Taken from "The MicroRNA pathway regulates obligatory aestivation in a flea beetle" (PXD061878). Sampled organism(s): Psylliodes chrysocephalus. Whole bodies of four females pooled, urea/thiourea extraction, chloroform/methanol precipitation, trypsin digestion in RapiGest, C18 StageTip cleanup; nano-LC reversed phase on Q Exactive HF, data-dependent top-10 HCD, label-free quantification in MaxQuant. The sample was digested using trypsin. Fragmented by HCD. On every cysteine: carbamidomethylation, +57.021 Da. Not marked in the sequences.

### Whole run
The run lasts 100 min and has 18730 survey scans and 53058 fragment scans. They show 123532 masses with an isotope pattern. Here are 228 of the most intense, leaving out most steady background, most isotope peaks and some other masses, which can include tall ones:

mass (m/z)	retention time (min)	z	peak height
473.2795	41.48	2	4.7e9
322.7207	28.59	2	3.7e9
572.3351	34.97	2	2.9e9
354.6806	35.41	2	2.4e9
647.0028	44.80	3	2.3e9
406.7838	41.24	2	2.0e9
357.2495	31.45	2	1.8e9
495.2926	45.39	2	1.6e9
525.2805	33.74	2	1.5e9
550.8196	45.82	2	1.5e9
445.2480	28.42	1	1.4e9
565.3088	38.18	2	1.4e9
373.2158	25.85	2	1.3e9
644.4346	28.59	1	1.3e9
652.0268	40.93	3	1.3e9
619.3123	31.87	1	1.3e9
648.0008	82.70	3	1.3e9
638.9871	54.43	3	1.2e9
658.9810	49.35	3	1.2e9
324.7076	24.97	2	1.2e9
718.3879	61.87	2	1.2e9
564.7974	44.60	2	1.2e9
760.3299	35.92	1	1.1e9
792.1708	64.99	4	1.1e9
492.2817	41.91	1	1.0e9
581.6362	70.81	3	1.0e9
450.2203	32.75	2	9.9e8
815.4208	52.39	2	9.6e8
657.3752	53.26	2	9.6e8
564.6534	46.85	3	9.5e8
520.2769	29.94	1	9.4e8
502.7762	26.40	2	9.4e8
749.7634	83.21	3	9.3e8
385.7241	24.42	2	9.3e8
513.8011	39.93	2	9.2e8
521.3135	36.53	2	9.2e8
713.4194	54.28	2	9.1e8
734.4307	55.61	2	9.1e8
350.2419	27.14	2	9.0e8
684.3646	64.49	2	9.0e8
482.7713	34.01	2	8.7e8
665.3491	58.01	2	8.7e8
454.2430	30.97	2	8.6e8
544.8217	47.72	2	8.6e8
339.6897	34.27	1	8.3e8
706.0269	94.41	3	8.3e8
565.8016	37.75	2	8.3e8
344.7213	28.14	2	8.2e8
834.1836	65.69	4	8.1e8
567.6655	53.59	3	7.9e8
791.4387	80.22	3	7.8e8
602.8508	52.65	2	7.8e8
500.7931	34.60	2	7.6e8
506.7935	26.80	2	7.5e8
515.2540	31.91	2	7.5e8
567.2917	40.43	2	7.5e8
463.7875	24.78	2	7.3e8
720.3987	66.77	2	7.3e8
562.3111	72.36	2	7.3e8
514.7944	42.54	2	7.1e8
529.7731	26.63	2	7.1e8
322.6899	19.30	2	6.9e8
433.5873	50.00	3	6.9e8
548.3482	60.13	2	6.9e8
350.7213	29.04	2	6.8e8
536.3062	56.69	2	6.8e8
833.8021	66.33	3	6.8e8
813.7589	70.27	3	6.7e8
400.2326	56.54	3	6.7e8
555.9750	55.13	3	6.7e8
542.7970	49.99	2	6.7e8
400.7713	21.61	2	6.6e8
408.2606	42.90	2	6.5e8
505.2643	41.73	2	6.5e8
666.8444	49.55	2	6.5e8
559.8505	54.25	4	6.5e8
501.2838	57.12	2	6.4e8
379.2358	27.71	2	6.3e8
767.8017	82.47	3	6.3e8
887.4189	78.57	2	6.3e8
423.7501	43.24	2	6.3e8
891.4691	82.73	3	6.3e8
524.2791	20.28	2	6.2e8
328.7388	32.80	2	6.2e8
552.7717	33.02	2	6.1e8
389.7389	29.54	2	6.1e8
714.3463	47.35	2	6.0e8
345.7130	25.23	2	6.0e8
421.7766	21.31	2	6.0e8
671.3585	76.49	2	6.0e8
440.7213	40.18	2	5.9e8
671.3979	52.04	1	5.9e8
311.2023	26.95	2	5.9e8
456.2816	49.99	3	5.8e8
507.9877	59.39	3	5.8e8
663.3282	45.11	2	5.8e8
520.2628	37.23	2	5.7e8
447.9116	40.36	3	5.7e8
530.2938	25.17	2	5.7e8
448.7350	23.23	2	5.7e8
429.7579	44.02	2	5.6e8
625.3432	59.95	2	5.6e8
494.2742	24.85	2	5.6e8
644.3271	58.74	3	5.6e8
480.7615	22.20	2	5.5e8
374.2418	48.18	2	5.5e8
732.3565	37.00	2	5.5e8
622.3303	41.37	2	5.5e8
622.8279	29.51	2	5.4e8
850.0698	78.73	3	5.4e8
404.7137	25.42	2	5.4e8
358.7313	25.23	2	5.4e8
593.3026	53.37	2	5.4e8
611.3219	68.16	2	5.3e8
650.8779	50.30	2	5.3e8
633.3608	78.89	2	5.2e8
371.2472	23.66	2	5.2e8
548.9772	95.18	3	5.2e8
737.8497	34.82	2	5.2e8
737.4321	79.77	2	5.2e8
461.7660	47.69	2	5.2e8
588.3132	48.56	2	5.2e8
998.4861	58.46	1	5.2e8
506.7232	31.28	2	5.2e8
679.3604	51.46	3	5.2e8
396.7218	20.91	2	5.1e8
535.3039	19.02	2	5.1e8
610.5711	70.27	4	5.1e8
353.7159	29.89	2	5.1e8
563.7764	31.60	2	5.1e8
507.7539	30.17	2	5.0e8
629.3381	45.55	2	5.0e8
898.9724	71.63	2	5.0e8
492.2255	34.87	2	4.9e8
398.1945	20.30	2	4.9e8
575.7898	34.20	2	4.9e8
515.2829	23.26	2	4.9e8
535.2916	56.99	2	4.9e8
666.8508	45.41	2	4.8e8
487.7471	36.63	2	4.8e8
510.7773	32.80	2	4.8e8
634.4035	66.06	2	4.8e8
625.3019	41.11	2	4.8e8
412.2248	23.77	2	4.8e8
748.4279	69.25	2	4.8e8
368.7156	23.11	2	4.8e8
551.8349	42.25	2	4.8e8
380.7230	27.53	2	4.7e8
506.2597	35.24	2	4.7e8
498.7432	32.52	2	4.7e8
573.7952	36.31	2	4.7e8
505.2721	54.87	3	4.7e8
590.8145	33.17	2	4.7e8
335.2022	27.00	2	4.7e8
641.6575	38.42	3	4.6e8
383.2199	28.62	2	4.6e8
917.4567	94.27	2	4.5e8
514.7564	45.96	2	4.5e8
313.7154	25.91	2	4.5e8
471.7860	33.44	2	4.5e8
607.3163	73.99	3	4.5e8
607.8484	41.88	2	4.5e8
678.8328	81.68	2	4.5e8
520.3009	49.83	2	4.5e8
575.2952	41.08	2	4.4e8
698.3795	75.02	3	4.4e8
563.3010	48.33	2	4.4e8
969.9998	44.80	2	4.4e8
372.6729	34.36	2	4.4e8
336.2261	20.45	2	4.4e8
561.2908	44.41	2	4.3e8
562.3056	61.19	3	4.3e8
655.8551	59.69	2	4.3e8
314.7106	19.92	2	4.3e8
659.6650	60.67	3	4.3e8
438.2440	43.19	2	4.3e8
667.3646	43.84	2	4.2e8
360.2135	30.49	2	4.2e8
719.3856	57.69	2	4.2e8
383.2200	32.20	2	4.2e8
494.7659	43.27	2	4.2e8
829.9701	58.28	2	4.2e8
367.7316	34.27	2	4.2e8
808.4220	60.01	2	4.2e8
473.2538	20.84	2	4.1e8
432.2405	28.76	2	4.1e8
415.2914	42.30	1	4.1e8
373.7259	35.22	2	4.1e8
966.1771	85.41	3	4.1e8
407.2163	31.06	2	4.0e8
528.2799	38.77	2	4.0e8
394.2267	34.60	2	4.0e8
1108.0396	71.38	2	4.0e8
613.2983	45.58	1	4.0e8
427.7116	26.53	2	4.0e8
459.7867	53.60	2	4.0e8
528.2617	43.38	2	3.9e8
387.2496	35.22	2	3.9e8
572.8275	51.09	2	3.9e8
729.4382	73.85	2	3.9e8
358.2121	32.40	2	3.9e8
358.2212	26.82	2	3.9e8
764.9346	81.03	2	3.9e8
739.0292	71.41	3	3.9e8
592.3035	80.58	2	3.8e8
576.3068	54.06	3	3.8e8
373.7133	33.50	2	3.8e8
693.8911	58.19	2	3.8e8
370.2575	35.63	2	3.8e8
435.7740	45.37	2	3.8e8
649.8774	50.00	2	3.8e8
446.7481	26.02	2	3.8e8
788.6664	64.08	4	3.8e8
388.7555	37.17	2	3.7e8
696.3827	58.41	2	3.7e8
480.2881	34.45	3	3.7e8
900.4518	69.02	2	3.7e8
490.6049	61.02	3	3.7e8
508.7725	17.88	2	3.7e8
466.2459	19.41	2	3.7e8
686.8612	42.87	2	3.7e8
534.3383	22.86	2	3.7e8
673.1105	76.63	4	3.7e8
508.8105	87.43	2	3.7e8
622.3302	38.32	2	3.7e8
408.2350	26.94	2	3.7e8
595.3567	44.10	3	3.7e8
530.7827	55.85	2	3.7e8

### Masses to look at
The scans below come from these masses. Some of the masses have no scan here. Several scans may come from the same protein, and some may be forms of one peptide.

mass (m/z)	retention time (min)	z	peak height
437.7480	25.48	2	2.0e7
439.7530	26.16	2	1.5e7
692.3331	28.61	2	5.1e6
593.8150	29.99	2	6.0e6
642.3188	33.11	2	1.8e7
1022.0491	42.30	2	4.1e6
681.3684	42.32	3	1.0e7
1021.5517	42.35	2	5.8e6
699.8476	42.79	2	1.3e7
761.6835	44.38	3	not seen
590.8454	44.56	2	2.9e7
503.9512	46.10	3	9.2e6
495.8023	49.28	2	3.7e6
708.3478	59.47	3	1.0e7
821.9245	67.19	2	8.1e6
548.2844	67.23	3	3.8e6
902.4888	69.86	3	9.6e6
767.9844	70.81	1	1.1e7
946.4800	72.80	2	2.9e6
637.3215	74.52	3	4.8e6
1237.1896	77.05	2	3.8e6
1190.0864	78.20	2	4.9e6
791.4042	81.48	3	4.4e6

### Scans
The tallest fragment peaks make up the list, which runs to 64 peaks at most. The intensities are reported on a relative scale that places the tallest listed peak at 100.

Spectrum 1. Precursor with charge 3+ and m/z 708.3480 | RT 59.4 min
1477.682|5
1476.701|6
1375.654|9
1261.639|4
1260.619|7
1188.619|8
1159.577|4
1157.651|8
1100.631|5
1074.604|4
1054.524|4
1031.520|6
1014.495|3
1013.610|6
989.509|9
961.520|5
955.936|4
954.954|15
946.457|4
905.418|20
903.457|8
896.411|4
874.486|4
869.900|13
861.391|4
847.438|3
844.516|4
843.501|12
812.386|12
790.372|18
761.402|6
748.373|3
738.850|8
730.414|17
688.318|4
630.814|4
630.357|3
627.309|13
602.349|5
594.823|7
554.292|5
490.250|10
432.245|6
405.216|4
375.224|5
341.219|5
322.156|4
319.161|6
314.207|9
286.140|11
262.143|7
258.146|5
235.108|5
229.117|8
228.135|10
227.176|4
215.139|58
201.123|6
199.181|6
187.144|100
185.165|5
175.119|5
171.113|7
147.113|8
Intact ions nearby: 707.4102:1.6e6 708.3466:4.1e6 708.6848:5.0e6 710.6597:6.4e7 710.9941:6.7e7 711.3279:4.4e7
Assigned peaks:
147.113,y1
171.113,internal-VA
187.144,a2
201.123,internal-DL-CO
215.139,b2
229.117,internal-DL
262.143,y2
286.140,internal-VAD
314.207,b3
375.224,y3
405.216,internal-QIY
490.250,y4
627.309,y5
630.814,y10²⁺
738.850,y12²⁺
790.372,y6
812.386,y13²⁺
861.391,y14-NH3²⁺
869.900,y14²⁺
896.411,y15-H2O²⁺
903.457,y7
905.418,y15²⁺
946.457,b9-H2O
954.954,y16²⁺
1014.495,y8-NH3
1031.520,y8
1159.577,y9
1260.619,y10
1375.654,y11
1476.701,y12
Best match: TLVADFTDTQQIYHDLDK
Conf.: secure
From: Uncharacterized protein (PSYICH_LOCUS4182, A0A9P0CP72)

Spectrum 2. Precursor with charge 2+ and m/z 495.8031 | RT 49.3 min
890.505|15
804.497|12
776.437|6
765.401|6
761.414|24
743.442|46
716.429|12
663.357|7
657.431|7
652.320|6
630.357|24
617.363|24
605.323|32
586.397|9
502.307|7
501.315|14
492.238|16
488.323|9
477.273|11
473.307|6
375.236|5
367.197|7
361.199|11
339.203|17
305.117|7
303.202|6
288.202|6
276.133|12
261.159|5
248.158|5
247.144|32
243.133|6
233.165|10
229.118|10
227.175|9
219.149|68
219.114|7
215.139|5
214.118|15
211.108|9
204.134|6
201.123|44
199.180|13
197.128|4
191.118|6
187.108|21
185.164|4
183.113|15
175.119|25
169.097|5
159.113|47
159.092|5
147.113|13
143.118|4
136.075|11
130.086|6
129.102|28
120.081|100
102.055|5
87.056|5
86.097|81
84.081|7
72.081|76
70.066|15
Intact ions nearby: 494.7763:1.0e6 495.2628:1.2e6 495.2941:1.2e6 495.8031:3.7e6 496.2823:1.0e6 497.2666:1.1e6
Assigned peaks:
84.081,imm. K-NH3
86.097,imm. L/I
129.102,y1-H2O
130.086,y1-NH3
147.113,y1
169.097,b2-NH3
248.158,y2
630.357,b6
743.442,b7
Best match: KGTSKQLTK
Conf.: uncertain
From: Uncharacterized protein (PSYICH_LOCUS5170, A0A9P0GCD3), if the peptide is right

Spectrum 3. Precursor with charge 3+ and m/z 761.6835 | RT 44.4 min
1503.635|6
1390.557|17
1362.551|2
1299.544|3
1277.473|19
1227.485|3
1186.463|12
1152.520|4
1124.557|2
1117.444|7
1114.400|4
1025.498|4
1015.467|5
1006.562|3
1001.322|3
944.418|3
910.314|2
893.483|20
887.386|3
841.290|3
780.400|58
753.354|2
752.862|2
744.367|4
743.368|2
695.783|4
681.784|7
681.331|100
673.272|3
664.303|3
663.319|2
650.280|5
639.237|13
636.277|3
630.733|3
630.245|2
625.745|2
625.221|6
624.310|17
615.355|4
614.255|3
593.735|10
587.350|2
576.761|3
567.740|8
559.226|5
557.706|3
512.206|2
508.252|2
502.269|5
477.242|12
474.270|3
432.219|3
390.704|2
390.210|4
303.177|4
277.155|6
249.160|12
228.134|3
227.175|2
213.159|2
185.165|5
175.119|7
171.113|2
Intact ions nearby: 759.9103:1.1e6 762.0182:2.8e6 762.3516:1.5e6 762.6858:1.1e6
Assigned peaks:
175.119,y1
185.165,internal-LV-CO
213.159,internal-LV
227.175,internal-LL
249.160,a2
277.155,b2
303.177,y2
390.210,y3
390.704,y7²⁺
477.242,y4
559.226,b9²⁺
624.310,y5
630.733,b10-NH3²⁺
639.237,b10²⁺
663.319,y6-H2O
664.303,y6-NH3
681.331,y6
695.783,b11²⁺
780.400,y7
887.386,b7
893.483,y8
1006.562,y9
1117.444,b9
1277.473,b10
1390.557,b11
1503.635,b12
Best match: YISEHEQDDCLLVGFSSQR
Conf.: secure
From: CIDE-N domain-containing protein (PSYICH_LOCUS14068, A0A9P0GHS6)

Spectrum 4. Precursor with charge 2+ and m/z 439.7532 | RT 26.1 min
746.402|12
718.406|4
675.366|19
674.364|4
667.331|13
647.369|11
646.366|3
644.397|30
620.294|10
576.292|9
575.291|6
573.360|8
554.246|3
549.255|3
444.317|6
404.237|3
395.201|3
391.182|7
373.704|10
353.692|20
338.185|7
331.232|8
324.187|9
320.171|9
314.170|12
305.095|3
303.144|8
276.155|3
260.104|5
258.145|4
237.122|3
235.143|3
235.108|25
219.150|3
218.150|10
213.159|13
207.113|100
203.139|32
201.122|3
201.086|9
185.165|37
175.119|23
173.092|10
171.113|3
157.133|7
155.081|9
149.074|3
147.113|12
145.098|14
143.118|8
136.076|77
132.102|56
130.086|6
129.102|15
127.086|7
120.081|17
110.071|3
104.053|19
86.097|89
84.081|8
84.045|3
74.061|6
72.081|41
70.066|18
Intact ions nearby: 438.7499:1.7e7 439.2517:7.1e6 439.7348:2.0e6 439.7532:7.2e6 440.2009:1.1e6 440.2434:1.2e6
Assigned peaks:
84.045,imm. E-H2O
84.081,imm. K-NH3
86.097,imm. L/I
129.102,y1-H2O
130.086,y1-NH3
136.076,imm. Y
147.113,y1
201.122,y2-NH3
207.113,a2
218.150,y2
235.108,b2
314.170,internal-AEI
331.232,y3
404.237,y7²⁺
444.317,y4
573.360,y5
644.397,y6
Best match: AYAEILAK
Conf.: secure
From: Uncharacterized protein (PSYICH_LOCUS4182, A0A9P0CP72)

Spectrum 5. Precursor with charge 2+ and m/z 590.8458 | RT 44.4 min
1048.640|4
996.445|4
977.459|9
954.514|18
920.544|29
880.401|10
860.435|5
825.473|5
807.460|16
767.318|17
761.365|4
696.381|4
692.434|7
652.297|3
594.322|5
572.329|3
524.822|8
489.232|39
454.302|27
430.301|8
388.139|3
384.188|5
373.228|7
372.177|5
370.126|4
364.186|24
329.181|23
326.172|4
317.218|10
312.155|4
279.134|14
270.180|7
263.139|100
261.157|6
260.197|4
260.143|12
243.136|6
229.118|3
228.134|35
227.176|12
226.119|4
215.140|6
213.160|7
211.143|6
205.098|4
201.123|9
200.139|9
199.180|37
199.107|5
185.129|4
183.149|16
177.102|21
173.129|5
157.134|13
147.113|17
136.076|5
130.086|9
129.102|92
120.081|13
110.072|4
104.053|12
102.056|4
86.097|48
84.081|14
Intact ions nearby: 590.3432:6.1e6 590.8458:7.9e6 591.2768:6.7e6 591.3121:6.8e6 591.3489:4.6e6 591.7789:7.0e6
Assigned peaks:
84.081,imm. K-NH3
86.097,imm. L/I
104.053,imm. M
129.102,y1-H2O
130.086,y1-NH3
136.076,imm. Y
147.113,y1
260.143,b2
260.197,y2
270.180,internal-VLG
317.218,y3
373.228,b3
430.301,y4
524.822,y9²⁺
692.434,y6
807.460,y7
920.544,y8
1048.640,y9
Best match: MKLDYVLGLK at M+1
Conf.: probable
Close rivals: LIEEELPPIK, outside chance
More than one sequence is compatible with the scan.
From: Small ribosomal subunit protein uS4 (PSYICH_LOCUS1926, A0A9P0CKH5)
Probably mixed in: GFPLDEDFNK/2 at m/z 591.28, with b2 205.098, y2 261.157, y5 652.297, y6 767.318, y7 880.401, y8 977.459

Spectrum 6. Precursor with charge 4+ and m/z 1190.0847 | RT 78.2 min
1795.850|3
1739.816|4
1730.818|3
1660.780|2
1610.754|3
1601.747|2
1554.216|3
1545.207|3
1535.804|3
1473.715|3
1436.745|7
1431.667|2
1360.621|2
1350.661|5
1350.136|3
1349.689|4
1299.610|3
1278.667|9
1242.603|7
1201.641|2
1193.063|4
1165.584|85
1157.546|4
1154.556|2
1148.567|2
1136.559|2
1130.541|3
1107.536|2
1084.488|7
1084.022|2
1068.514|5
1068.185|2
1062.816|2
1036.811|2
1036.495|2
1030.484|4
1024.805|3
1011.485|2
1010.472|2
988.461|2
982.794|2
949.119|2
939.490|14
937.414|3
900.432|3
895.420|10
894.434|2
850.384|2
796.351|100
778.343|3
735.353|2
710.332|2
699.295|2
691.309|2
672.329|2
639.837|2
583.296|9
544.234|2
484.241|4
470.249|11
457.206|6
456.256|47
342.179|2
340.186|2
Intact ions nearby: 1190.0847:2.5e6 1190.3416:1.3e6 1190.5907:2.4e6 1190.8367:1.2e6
Assigned peaks: -
Best match: unidentified

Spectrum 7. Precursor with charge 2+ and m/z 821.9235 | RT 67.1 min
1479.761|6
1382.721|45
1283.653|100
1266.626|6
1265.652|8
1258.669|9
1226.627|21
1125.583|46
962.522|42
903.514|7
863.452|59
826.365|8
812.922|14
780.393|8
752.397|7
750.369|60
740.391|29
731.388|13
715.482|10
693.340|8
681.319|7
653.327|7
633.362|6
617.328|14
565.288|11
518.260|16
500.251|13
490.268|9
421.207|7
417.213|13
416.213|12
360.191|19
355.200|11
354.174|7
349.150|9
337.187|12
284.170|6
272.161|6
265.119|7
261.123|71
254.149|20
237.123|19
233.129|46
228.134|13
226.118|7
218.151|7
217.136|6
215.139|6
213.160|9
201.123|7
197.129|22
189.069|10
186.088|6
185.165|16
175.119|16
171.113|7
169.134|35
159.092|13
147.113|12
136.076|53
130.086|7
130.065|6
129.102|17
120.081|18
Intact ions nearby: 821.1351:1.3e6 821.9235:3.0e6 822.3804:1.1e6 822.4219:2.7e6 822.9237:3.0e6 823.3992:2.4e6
Assigned peaks:
120.081,imm. F
136.076,imm. Y
159.092,imm. W
169.134,internal-PV-CO
171.113,internal-IG
175.119,y1
185.165,internal-VI-CO
186.088,internal-GQ
197.129,internal-PV
213.160,internal-VI
233.129,a2
237.123,internal-TY-CO
254.149,internal-PVG
261.123,b2
265.119,internal-TY
355.200,internal-PVGT
360.191,b3
417.213,b4
421.207,internal-VGTY
490.268,a5
500.251,b5-H2O
518.260,b5
565.288,y4
617.328,internal-PVGTYV
653.327,a6
681.319,b6
693.340,y5
731.388,y13-H2O²⁺
740.391,y13²⁺
750.369,y6
752.397,a7
780.393,b7
812.922,precursor-H2O²⁺
863.452,y7
962.522,y8
1125.583,y9
1226.627,y10
1265.652,y11-H2O
1266.626,y11-NH3
1283.653,y11
1382.721,y12
1479.761,y13
Best match: YPVGTYVIGQFGWR
Conf.: secure
From: Prostaglandin reductase 1 (PSYICH_LOCUS10898, A0A9P0D6N1)

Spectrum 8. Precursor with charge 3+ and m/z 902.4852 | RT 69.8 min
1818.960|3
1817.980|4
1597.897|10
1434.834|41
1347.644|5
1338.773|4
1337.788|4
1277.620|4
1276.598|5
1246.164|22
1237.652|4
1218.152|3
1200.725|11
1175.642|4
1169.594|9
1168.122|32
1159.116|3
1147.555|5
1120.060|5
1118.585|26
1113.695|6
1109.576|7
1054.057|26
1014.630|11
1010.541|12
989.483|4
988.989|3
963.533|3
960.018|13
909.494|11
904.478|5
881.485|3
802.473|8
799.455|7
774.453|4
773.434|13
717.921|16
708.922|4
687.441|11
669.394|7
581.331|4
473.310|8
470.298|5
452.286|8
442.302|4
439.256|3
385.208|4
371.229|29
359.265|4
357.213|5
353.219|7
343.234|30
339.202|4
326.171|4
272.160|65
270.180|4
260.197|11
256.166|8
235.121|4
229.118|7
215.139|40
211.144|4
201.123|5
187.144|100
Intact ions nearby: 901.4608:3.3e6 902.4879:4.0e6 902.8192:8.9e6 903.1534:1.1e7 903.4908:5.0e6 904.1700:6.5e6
Assigned peaks:
187.144,a2
201.123,internal-VE-CO
215.139,b2
229.118,internal-VE
235.121,internal-PH
256.166,internal-GVV
260.197,y2
270.180,internal-IGV
272.160,b3
343.234,a4
353.219,b4-H2O
359.265,y3
371.229,b4
385.208,internal-GVVE
442.302,a5
452.286,b5-H2O
470.298,b5
473.310,y4
581.331,b6-H2O
669.394,y12²⁺
687.441,y6
708.922,y13-H2O²⁺
717.921,y13²⁺
799.455,y14²⁺
802.473,y7
909.494,y16²⁺
960.018,y17²⁺
1010.541,y18²⁺
1014.630,y9
1054.057,y19²⁺
1109.576,y20-H2O²⁺
1113.695,y10
1118.585,y20²⁺
1159.116,y21-H2O²⁺
1168.122,y21²⁺
1200.725,y11
1237.652,y23-NH3²⁺
1246.164,y23²⁺
1337.788,y12
1434.834,y13
1597.897,y14
1817.980,y16
Best match: TIGVVESTTGYYPHSVLVDTINVLK
Conf.: secure
From: Uncharacterized protein (PSYICH_LOCUS4182, A0A9P0CP72)

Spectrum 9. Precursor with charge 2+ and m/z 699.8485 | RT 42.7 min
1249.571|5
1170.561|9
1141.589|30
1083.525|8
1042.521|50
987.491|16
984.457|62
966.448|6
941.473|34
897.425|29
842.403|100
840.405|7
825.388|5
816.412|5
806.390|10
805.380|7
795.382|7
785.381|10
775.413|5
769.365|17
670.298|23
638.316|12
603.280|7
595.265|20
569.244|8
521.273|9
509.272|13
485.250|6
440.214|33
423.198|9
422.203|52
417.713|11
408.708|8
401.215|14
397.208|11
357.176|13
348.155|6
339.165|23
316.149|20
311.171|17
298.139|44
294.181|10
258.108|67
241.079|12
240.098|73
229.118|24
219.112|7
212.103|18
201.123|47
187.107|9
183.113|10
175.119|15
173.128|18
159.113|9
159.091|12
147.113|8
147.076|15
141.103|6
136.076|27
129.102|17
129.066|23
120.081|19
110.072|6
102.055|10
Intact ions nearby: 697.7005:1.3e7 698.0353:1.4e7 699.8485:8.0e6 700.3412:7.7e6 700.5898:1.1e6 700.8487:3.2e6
Assigned peaks:
102.055,a1
120.081,imm. F
129.102,y1-H2O
147.113,y1
173.128,internal-VT-CO
183.113,internal-VT-H2O
201.123,internal-VT
240.098,b2-H2O
241.079,b2-NH3
258.108,b2
294.181,y2
339.165,b3-H2O
357.176,b3
440.214,b4-H2O
509.272,y4
638.316,y5
785.381,y6
842.403,y7
941.473,y8
1042.521,y9
1141.589,y10
Best match: EQVTVGFENTFK
Conf.: secure
From: Prostaglandin reductase 1 (PSYICH_LOCUS10898, A0A9P0D6N1)
Probably mixed in: DLSVSGAVTACYR/2 at m/z 699.84, with y1 175.119, b2 229.118, b3 316.149, y5 670.298, y6 769.365, y7 840.405, y8 897.425, y9 984.457, y10 1083.525, y11 1170.561

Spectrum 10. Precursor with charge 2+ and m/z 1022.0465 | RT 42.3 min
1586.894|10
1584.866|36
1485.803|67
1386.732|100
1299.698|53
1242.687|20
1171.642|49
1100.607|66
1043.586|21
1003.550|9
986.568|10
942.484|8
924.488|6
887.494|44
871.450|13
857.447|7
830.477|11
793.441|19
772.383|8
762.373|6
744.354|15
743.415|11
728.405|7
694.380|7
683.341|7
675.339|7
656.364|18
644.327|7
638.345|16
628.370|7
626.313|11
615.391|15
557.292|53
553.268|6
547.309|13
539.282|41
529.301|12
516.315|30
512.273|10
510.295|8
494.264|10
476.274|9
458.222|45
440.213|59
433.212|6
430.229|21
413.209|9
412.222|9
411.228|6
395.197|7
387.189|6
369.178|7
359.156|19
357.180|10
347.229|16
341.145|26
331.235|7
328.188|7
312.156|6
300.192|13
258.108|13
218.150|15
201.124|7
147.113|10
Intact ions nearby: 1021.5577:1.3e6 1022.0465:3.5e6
Assigned peaks:
147.113,y1
201.124,y2-NH3
218.150,y2
258.108,b3
300.192,internal-TVV
331.235,y3
341.145,b4-H2O
359.156,b4
387.189,internal-GETV
430.229,a5
440.213,b5-H2O
458.222,b5
516.315,y5
529.301,a6
539.282,b6-H2O
557.292,b6
615.391,y6
628.370,a7
638.345,b7-H2O
656.364,b7
743.415,y17²⁺
830.477,y8
871.450,b10
887.494,y9
924.488,b11-H2O
942.484,b11
986.568,y10
1043.586,y11
1100.607,y12
1171.642,y13
1242.687,y14
1299.698,y15
1386.732,y16
1485.803,y17
1584.866,y18
Best match: AGETVVVSGAAGGVGSQVGQIAK at M+1
Conf.: secure
From: Prostaglandin reductase 1 (PSYICH_LOCUS10898, A0A9P0D6N1)

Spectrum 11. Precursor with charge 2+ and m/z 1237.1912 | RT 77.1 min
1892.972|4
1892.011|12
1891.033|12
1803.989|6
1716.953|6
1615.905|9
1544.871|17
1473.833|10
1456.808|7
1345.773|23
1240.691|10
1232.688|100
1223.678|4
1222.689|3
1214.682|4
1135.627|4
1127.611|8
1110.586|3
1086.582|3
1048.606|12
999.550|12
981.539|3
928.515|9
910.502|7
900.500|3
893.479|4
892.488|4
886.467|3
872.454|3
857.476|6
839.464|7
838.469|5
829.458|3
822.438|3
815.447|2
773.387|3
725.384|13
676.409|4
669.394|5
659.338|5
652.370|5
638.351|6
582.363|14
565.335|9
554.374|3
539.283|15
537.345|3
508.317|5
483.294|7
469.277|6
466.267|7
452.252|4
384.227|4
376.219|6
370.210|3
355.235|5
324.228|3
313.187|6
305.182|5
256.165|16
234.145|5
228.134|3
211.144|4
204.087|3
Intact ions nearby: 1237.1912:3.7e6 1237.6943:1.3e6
Assigned peaks:
211.144,internal-IP
228.134,internal-NI
234.145,y2
256.165,b3
305.182,y3
313.187,internal-VVN
324.228,internal-PLL
355.235,b4
376.219,y4
384.227,internal-AAQI
452.252,b5-NH3
469.277,b5
508.317,internal-PSPLL
539.283,y5
565.335,b6-NH3
582.363,b6
638.351,y6
652.370,b7-NH3
669.394,b7
725.384,y7
838.469,y8
839.464,b9-H2O
857.476,b9
910.502,b10-H2O
928.515,b10
981.539,b11-H2O
999.550,b11
1048.606,y10
1110.586,b12-NH3
1127.611,b12
1135.627,y11
1214.682,y12-H2O
1222.689,b13-H2O
1232.688,y12
1240.691,b13
1345.773,y13
1456.808,y14-NH3
1473.833,y14
1544.871,y15
1615.905,y16
1716.953,y17
1803.989,y18
1891.033,y19
Best match: GVVVNISSTAAQIPSPLLSVYAASK at M+1
Conf.: secure
From: Uncharacterized protein (PSYICH_LOCUS4182, A0A9P0CP72)

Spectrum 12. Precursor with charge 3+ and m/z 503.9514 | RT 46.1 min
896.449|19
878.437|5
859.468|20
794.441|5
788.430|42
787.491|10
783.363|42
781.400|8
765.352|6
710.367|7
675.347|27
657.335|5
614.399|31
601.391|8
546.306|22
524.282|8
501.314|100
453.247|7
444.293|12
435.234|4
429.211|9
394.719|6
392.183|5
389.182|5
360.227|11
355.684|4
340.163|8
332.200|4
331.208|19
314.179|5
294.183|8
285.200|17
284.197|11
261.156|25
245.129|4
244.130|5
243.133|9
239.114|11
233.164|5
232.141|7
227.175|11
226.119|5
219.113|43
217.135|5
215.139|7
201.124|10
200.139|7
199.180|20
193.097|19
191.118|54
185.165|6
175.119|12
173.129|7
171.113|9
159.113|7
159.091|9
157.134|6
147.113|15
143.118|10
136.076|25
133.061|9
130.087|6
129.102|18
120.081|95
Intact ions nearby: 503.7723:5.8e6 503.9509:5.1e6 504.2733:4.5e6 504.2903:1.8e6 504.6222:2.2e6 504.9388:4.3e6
Assigned peaks:
175.119,y1
232.141,y2
239.114,b2
284.197,internal-ILG
314.179,y3-NH3
331.208,y3
340.163,b3
392.183,b8²⁺
435.234,b4-H2O
444.293,y4
453.247,b4
501.314,y5
524.282,b5
614.399,y6
765.352,b8-H2O
783.363,b8
878.437,b9-H2O
896.449,b9
Best match: THTIASGDILGIVGR
Conf.: secure
From: Prostaglandin reductase 1 (PSYICH_LOCUS10898, A0A9P0D6N1)
Probably mixed in: FAIEWVNK/2 at m/z 503.77, with y1 147.113, b2 219.113, y2 261.156, b3 332.200, y3 360.227, y4 546.306, y5 675.347, y6 788.430, y7 859.468

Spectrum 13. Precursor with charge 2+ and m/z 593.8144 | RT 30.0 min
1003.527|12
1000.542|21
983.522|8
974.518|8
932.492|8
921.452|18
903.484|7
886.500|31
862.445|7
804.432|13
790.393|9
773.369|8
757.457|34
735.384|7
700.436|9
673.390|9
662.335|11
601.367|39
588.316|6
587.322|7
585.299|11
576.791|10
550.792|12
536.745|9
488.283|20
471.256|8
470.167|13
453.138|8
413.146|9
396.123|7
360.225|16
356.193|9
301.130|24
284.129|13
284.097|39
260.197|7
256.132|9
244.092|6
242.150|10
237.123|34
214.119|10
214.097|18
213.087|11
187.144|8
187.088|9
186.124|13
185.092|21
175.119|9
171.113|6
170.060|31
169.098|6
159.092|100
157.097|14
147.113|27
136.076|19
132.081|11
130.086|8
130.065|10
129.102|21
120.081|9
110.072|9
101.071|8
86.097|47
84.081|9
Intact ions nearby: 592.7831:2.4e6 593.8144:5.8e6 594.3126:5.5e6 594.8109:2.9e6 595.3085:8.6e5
Assigned peaks:
84.081,imm. K-NH3
86.097,imm. L/I
101.071,imm. Q
129.102,y1-H2O
130.086,y1-NH3
147.113,y1
157.097,internal-GV
159.092,imm. W
186.124,internal-NV-CO
214.119,internal-NV
242.150,internal-IQ
244.092,internal-NE
301.130,b2
356.193,internal-IQN
360.225,y3
413.146,b3-NH3
470.167,b4-NH3
471.256,y4-NH3
488.283,y4
585.299,precursor-NH3²⁺
601.367,y5
700.436,y6
757.457,y7
886.500,y8
983.522,y9-NH3
1000.542,y9
Best match: WNEGVIQNVK
Conf.: secure
From: Prostaglandin reductase 1 (PSYICH_LOCUS10898, A0A9P0D6N1)

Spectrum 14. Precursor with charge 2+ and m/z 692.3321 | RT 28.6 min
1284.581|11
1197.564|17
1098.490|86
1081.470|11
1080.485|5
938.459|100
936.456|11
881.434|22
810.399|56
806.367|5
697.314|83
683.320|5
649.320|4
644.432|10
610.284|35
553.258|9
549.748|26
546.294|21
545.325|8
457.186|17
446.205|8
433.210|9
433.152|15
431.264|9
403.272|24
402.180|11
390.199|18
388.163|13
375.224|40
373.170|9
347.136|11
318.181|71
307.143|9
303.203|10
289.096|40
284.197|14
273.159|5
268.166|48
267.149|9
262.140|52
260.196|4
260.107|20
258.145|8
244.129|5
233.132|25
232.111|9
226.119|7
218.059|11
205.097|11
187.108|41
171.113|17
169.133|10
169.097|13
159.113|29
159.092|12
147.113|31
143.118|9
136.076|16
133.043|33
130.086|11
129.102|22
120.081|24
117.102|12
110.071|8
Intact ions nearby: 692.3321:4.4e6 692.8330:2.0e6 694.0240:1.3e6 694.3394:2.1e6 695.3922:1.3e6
Assigned peaks:
129.102,y1-H2O
130.086,y1-NH3
133.043,imm. C(cam)
136.076,imm. Y
147.113,y1
159.113,a2
169.097,b2-H2O
187.108,b2
218.059,internal-CG
232.111,internal-VC-CO
258.145,y2-H2O
260.107,internal-VC
268.166,b3-H2O
289.096,internal-CGA
347.136,internal-SVC
373.170,y3-NH3
388.163,internal-VCGA
390.199,y3
402.180,internal-CGAI
446.205,b4
549.748,y10²⁺
553.258,y4
610.284,y5
697.314,y6
810.399,y7
881.434,y8
938.459,y9
1080.485,y10-H2O
1081.470,y10-NH3
1098.490,y10
1197.564,y11
1284.581,y12
Best match: VSVCGAISGYNEK
Conf.: secure
From: Prostaglandin reductase 1 (PSYICH_LOCUS10898, A0A9P0D6N1)

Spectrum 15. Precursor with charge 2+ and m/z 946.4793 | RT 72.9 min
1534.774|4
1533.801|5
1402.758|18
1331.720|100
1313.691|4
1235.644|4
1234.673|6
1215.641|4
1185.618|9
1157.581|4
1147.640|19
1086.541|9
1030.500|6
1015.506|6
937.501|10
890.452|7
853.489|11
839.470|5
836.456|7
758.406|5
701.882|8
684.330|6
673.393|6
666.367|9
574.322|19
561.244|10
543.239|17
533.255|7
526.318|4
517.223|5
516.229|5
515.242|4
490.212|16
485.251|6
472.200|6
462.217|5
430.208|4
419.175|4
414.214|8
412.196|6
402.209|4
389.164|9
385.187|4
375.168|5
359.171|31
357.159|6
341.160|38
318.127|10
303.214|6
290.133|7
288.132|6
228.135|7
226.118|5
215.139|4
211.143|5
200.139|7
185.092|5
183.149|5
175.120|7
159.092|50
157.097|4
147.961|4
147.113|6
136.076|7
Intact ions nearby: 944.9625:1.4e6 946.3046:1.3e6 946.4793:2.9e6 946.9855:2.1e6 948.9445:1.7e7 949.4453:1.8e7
Assigned peaks:
136.076,imm. Y
147.113,y1
157.097,internal-PS-CO
159.092,imm. W
183.149,internal-PL-CO
185.092,internal-PS
200.139,internal-VQ-CO
211.143,internal-PL
215.139,internal-LT
228.135,internal-VQ
290.133,internal-WM-CO
318.127,internal-WM
341.160,b3-H2O
359.171,b3
389.164,internal-WMA
419.175,internal-TWM
462.217,a4
472.200,b4-H2O
490.212,b4
533.255,a5
543.239,b5-H2O
561.244,b5
574.322,y5
666.367,y12²⁺
673.393,y6
701.882,y13²⁺
758.406,y14-H2O²⁺
836.456,y7
937.501,y8
1147.640,y10
1234.673,y11
1331.720,y12
1402.758,y13
1533.801,y14
Best match: ATWMAPSPLTYVQEAVK
Conf.: probable
From: Uncharacterized protein (PSYICH_LOCUS4182, A0A9P0CP72)

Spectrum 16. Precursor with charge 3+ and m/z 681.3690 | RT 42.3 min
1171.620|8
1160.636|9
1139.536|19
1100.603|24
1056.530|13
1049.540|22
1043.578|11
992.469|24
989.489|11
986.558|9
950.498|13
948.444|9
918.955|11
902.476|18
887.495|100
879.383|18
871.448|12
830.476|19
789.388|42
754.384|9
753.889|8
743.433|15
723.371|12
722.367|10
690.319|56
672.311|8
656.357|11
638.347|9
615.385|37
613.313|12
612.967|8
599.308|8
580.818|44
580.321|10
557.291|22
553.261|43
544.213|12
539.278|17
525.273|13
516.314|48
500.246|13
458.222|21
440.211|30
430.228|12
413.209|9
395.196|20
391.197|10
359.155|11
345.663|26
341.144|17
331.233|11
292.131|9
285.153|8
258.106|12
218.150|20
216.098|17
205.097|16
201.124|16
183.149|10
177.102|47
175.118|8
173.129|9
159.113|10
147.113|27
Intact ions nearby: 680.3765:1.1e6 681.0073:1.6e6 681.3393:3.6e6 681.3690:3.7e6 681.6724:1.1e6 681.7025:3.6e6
Assigned peaks:
147.113,y1
201.124,y2-NH3
216.098,internal-SQ
218.150,y2
258.106,b3
285.153,internal-QVG
331.233,y3
341.144,b4-H2O
359.155,b4
413.209,internal-QVGQ
430.228,a5
440.211,b5-H2O
458.222,b5
516.314,y5
539.278,b6-H2O
557.291,b6
615.385,y6
638.347,b7-H2O
656.357,b7
743.433,y7
830.476,y8
871.448,b10
887.495,y9
986.558,y10
1043.578,y11
1056.530,b13
1100.603,y12
1171.620,y13
Best match: AGETVVVSGAAGGVGSQVGQIAK
Conf.: secure
From: Prostaglandin reductase 1 (PSYICH_LOCUS10898, A0A9P0D6N1)

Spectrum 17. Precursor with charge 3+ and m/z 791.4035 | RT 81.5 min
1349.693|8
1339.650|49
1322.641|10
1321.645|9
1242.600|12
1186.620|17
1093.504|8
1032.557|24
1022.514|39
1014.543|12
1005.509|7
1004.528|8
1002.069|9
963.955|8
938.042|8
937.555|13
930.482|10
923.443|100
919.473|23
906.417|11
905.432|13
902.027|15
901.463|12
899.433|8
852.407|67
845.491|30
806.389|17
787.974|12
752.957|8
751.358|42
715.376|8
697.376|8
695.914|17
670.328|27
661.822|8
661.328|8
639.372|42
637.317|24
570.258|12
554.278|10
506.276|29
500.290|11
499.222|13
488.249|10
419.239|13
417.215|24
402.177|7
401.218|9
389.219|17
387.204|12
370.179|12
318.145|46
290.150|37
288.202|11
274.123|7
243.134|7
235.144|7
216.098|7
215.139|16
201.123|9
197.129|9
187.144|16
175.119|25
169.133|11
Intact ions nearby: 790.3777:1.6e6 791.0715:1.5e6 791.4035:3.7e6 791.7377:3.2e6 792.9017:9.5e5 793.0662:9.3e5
Assigned peaks:
175.119,y1
187.144,internal-IT-CO
197.129,internal-IT-H2O
201.123,internal-TV
215.139,internal-IT
216.098,internal-TN
274.123,internal-CL
288.202,y2
318.145,internal-PGY
387.204,internal-CLL
401.218,b4-H2O
417.215,internal-PGYV
419.239,y3
488.249,internal-PGYVA
500.290,b5-H2O
506.276,y4
637.317,y5
661.328,y12-H2O²⁺
661.822,y12-NH3²⁺
670.328,y12²⁺
751.358,y6
806.389,b7
852.407,y7
901.463,b8-H2O
905.432,y8-H2O
906.417,y8-NH3
919.473,b8
923.443,y8
1014.543,b9-H2O
1022.514,y9
1032.557,b9
1186.620,b11
1242.600,y11
1321.645,y12-H2O
1322.641,y12-H2O+i
1339.650,y12
1349.693,b12
Best match: FGITVQCLLPGYVATNMSMIR at M+1
Conf.: secure
From: Uncharacterized protein (PSYICH_LOCUS4182, A0A9P0CP72)

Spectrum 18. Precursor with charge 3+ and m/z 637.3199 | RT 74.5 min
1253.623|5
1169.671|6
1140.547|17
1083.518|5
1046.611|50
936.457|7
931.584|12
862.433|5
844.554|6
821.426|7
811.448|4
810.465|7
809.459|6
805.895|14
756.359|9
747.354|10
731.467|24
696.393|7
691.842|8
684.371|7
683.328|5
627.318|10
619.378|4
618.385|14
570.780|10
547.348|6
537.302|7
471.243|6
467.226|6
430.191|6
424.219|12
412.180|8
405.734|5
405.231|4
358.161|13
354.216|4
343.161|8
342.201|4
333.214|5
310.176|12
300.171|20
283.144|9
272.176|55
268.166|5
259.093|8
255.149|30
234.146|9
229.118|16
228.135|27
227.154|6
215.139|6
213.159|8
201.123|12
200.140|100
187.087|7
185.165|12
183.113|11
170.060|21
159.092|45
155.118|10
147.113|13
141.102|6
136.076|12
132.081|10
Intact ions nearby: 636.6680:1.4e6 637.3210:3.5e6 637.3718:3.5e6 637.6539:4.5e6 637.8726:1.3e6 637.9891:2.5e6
Assigned peaks:
136.076,imm. Y
147.113,y1
159.092,imm. W
272.176,a2
300.171,b2
310.176,y2
342.201,internal-LVE
358.161,internal-VEE
424.219,y3
471.243,internal-LVEE
537.302,y4
570.780,y9²⁺
627.318,y10²⁺
683.328,y11-NH3²⁺
684.371,y5
691.842,y11²⁺
747.354,y12-H2O²⁺
756.359,y12²⁺
805.895,y13²⁺
821.426,y6
862.433,y14²⁺
936.457,y7
1083.518,y8
1140.547,y9
1253.623,y10
Best match: WLVEELGFDHFINYK
Conf.: secure
From: Prostaglandin reductase 1 (PSYICH_LOCUS10898, A0A9P0D6N1)

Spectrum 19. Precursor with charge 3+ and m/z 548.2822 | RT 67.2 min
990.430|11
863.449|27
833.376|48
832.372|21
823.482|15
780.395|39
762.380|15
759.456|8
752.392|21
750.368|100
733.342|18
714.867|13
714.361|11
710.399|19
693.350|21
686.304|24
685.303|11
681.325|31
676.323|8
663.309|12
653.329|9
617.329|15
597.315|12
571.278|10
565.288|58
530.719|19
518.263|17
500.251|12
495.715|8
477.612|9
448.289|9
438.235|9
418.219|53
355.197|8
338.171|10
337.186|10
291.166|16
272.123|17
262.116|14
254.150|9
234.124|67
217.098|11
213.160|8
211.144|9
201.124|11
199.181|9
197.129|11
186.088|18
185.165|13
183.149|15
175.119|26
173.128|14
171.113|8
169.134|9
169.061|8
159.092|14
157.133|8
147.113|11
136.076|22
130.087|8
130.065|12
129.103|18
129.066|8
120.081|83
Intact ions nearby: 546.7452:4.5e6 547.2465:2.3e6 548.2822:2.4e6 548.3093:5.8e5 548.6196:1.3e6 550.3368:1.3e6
Same neutral mass as scan 7, at another charge and at about the same time. Recurring here: scan 7's b5, b6, b7, y1, y4, y5, y6 and y7.
Assigned peaks:
120.081,imm. F
136.076,imm. Y
159.092,imm. W
169.134,internal-PV-CO
171.113,internal-IG
175.119,y1
185.165,internal-VI-CO
186.088,internal-GQ
197.129,internal-PV
213.160,internal-VI
254.150,internal-PVG
355.197,internal-PVGT
418.219,y3
500.251,b5-H2O
518.263,b5
565.288,y4
617.329,internal-PVGTYV
653.329,a6
663.309,b6-H2O
676.323,y5-NH3
681.325,b6
693.350,y5
733.342,y6-NH3
750.368,y6
762.380,b7-H2O
780.395,b7
863.449,y7
Best match: YPVGTYVIGQFGWR
Conf.: secure
From: Prostaglandin reductase 1 (PSYICH_LOCUS10898, A0A9P0D6N1)

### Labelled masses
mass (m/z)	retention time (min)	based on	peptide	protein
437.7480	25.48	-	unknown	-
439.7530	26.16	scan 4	AYAEILAK	Uncharacterized protein (A0A9P0CP72)
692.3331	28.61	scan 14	VSVCGAISGYNEK	Prostaglandin reductase 1 (A0A9P0D6N1)
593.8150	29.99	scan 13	WNEGVIQNVK	Prostaglandin reductase 1 (A0A9P0D6N1)
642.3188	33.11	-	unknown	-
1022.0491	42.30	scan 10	AGETVVVSGAAGGVGSQVGQIAK at M+1	Prostaglandin reductase 1 (A0A9P0D6N1)
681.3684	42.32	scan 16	AGETVVVSGAAGGVGSQVGQIAK	Prostaglandin reductase 1 (A0A9P0D6N1)
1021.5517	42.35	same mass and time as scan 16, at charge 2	AGETVVVSGAAGGVGSQVGQIAK	Prostaglandin reductase 1 (A0A9P0D6N1)
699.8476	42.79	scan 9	EQVTVGFENTFK	Prostaglandin reductase 1 (A0A9P0D6N1)
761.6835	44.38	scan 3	YISEHEQDDCLLVGFSSQR	CIDE-N domain-containing protein (A0A9P0GHS6)
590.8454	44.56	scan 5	MKLDYVLGLK at M+1	Small ribosomal subunit protein uS4 (A0A9P0CKH5)
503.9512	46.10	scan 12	THTIASGDILGIVGR	Prostaglandin reductase 1 (A0A9P0D6N1)
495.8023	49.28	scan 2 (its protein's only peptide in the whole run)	KGTSKQLTK (only a guess)	Uncharacterized protein (A0A9P0GCD3), if the peptide is right (rests on one peptide)
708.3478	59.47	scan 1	TLVADFTDTQQIYHDLDK	Uncharacterized protein (A0A9P0CP72)
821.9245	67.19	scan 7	YPVGTYVIGQFGWR	Prostaglandin reductase 1 (A0A9P0D6N1)
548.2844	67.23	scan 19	YPVGTYVIGQFGWR	Prostaglandin reductase 1 (A0A9P0D6N1)
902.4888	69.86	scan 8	TIGVVESTTGYYPHSVLVDTINVLK	Uncharacterized protein (A0A9P0CP72)
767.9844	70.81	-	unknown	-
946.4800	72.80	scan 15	ATWMAPSPLTYVQEAVK	Uncharacterized protein (A0A9P0CP72)
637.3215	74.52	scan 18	WLVEELGFDHFINYK	Prostaglandin reductase 1 (A0A9P0D6N1)
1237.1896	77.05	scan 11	GVVVNISSTAAQIPSPLLSVYAASK at M+1	Uncharacterized protein (A0A9P0CP72)
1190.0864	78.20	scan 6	unknown	-
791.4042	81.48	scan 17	FGITVQCLLPGYVATNMSMIR at M+1	Uncharacterized protein (A0A9P0CP72)

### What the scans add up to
- Scans 1, 4, 8, 11, 15 and 17: 6 peptides of Uncharacterized protein (PSYICH_LOCUS4182, A0A9P0CP72). These scans cover residues 67-74, 107-124, 186-210, 227-247 and 249-290 of its 318 residues.
- Scans 7, 9, 10, 12, 13, 14, 16, 18 and 19: 7 peptides of Prostaglandin reductase 1 (PSYICH_LOCUS10898, A0A9P0D6N1). These scans cover residues 79-107, 149-171, 189-203, 244-256, 285-294 and 305-316 of its 334 residues.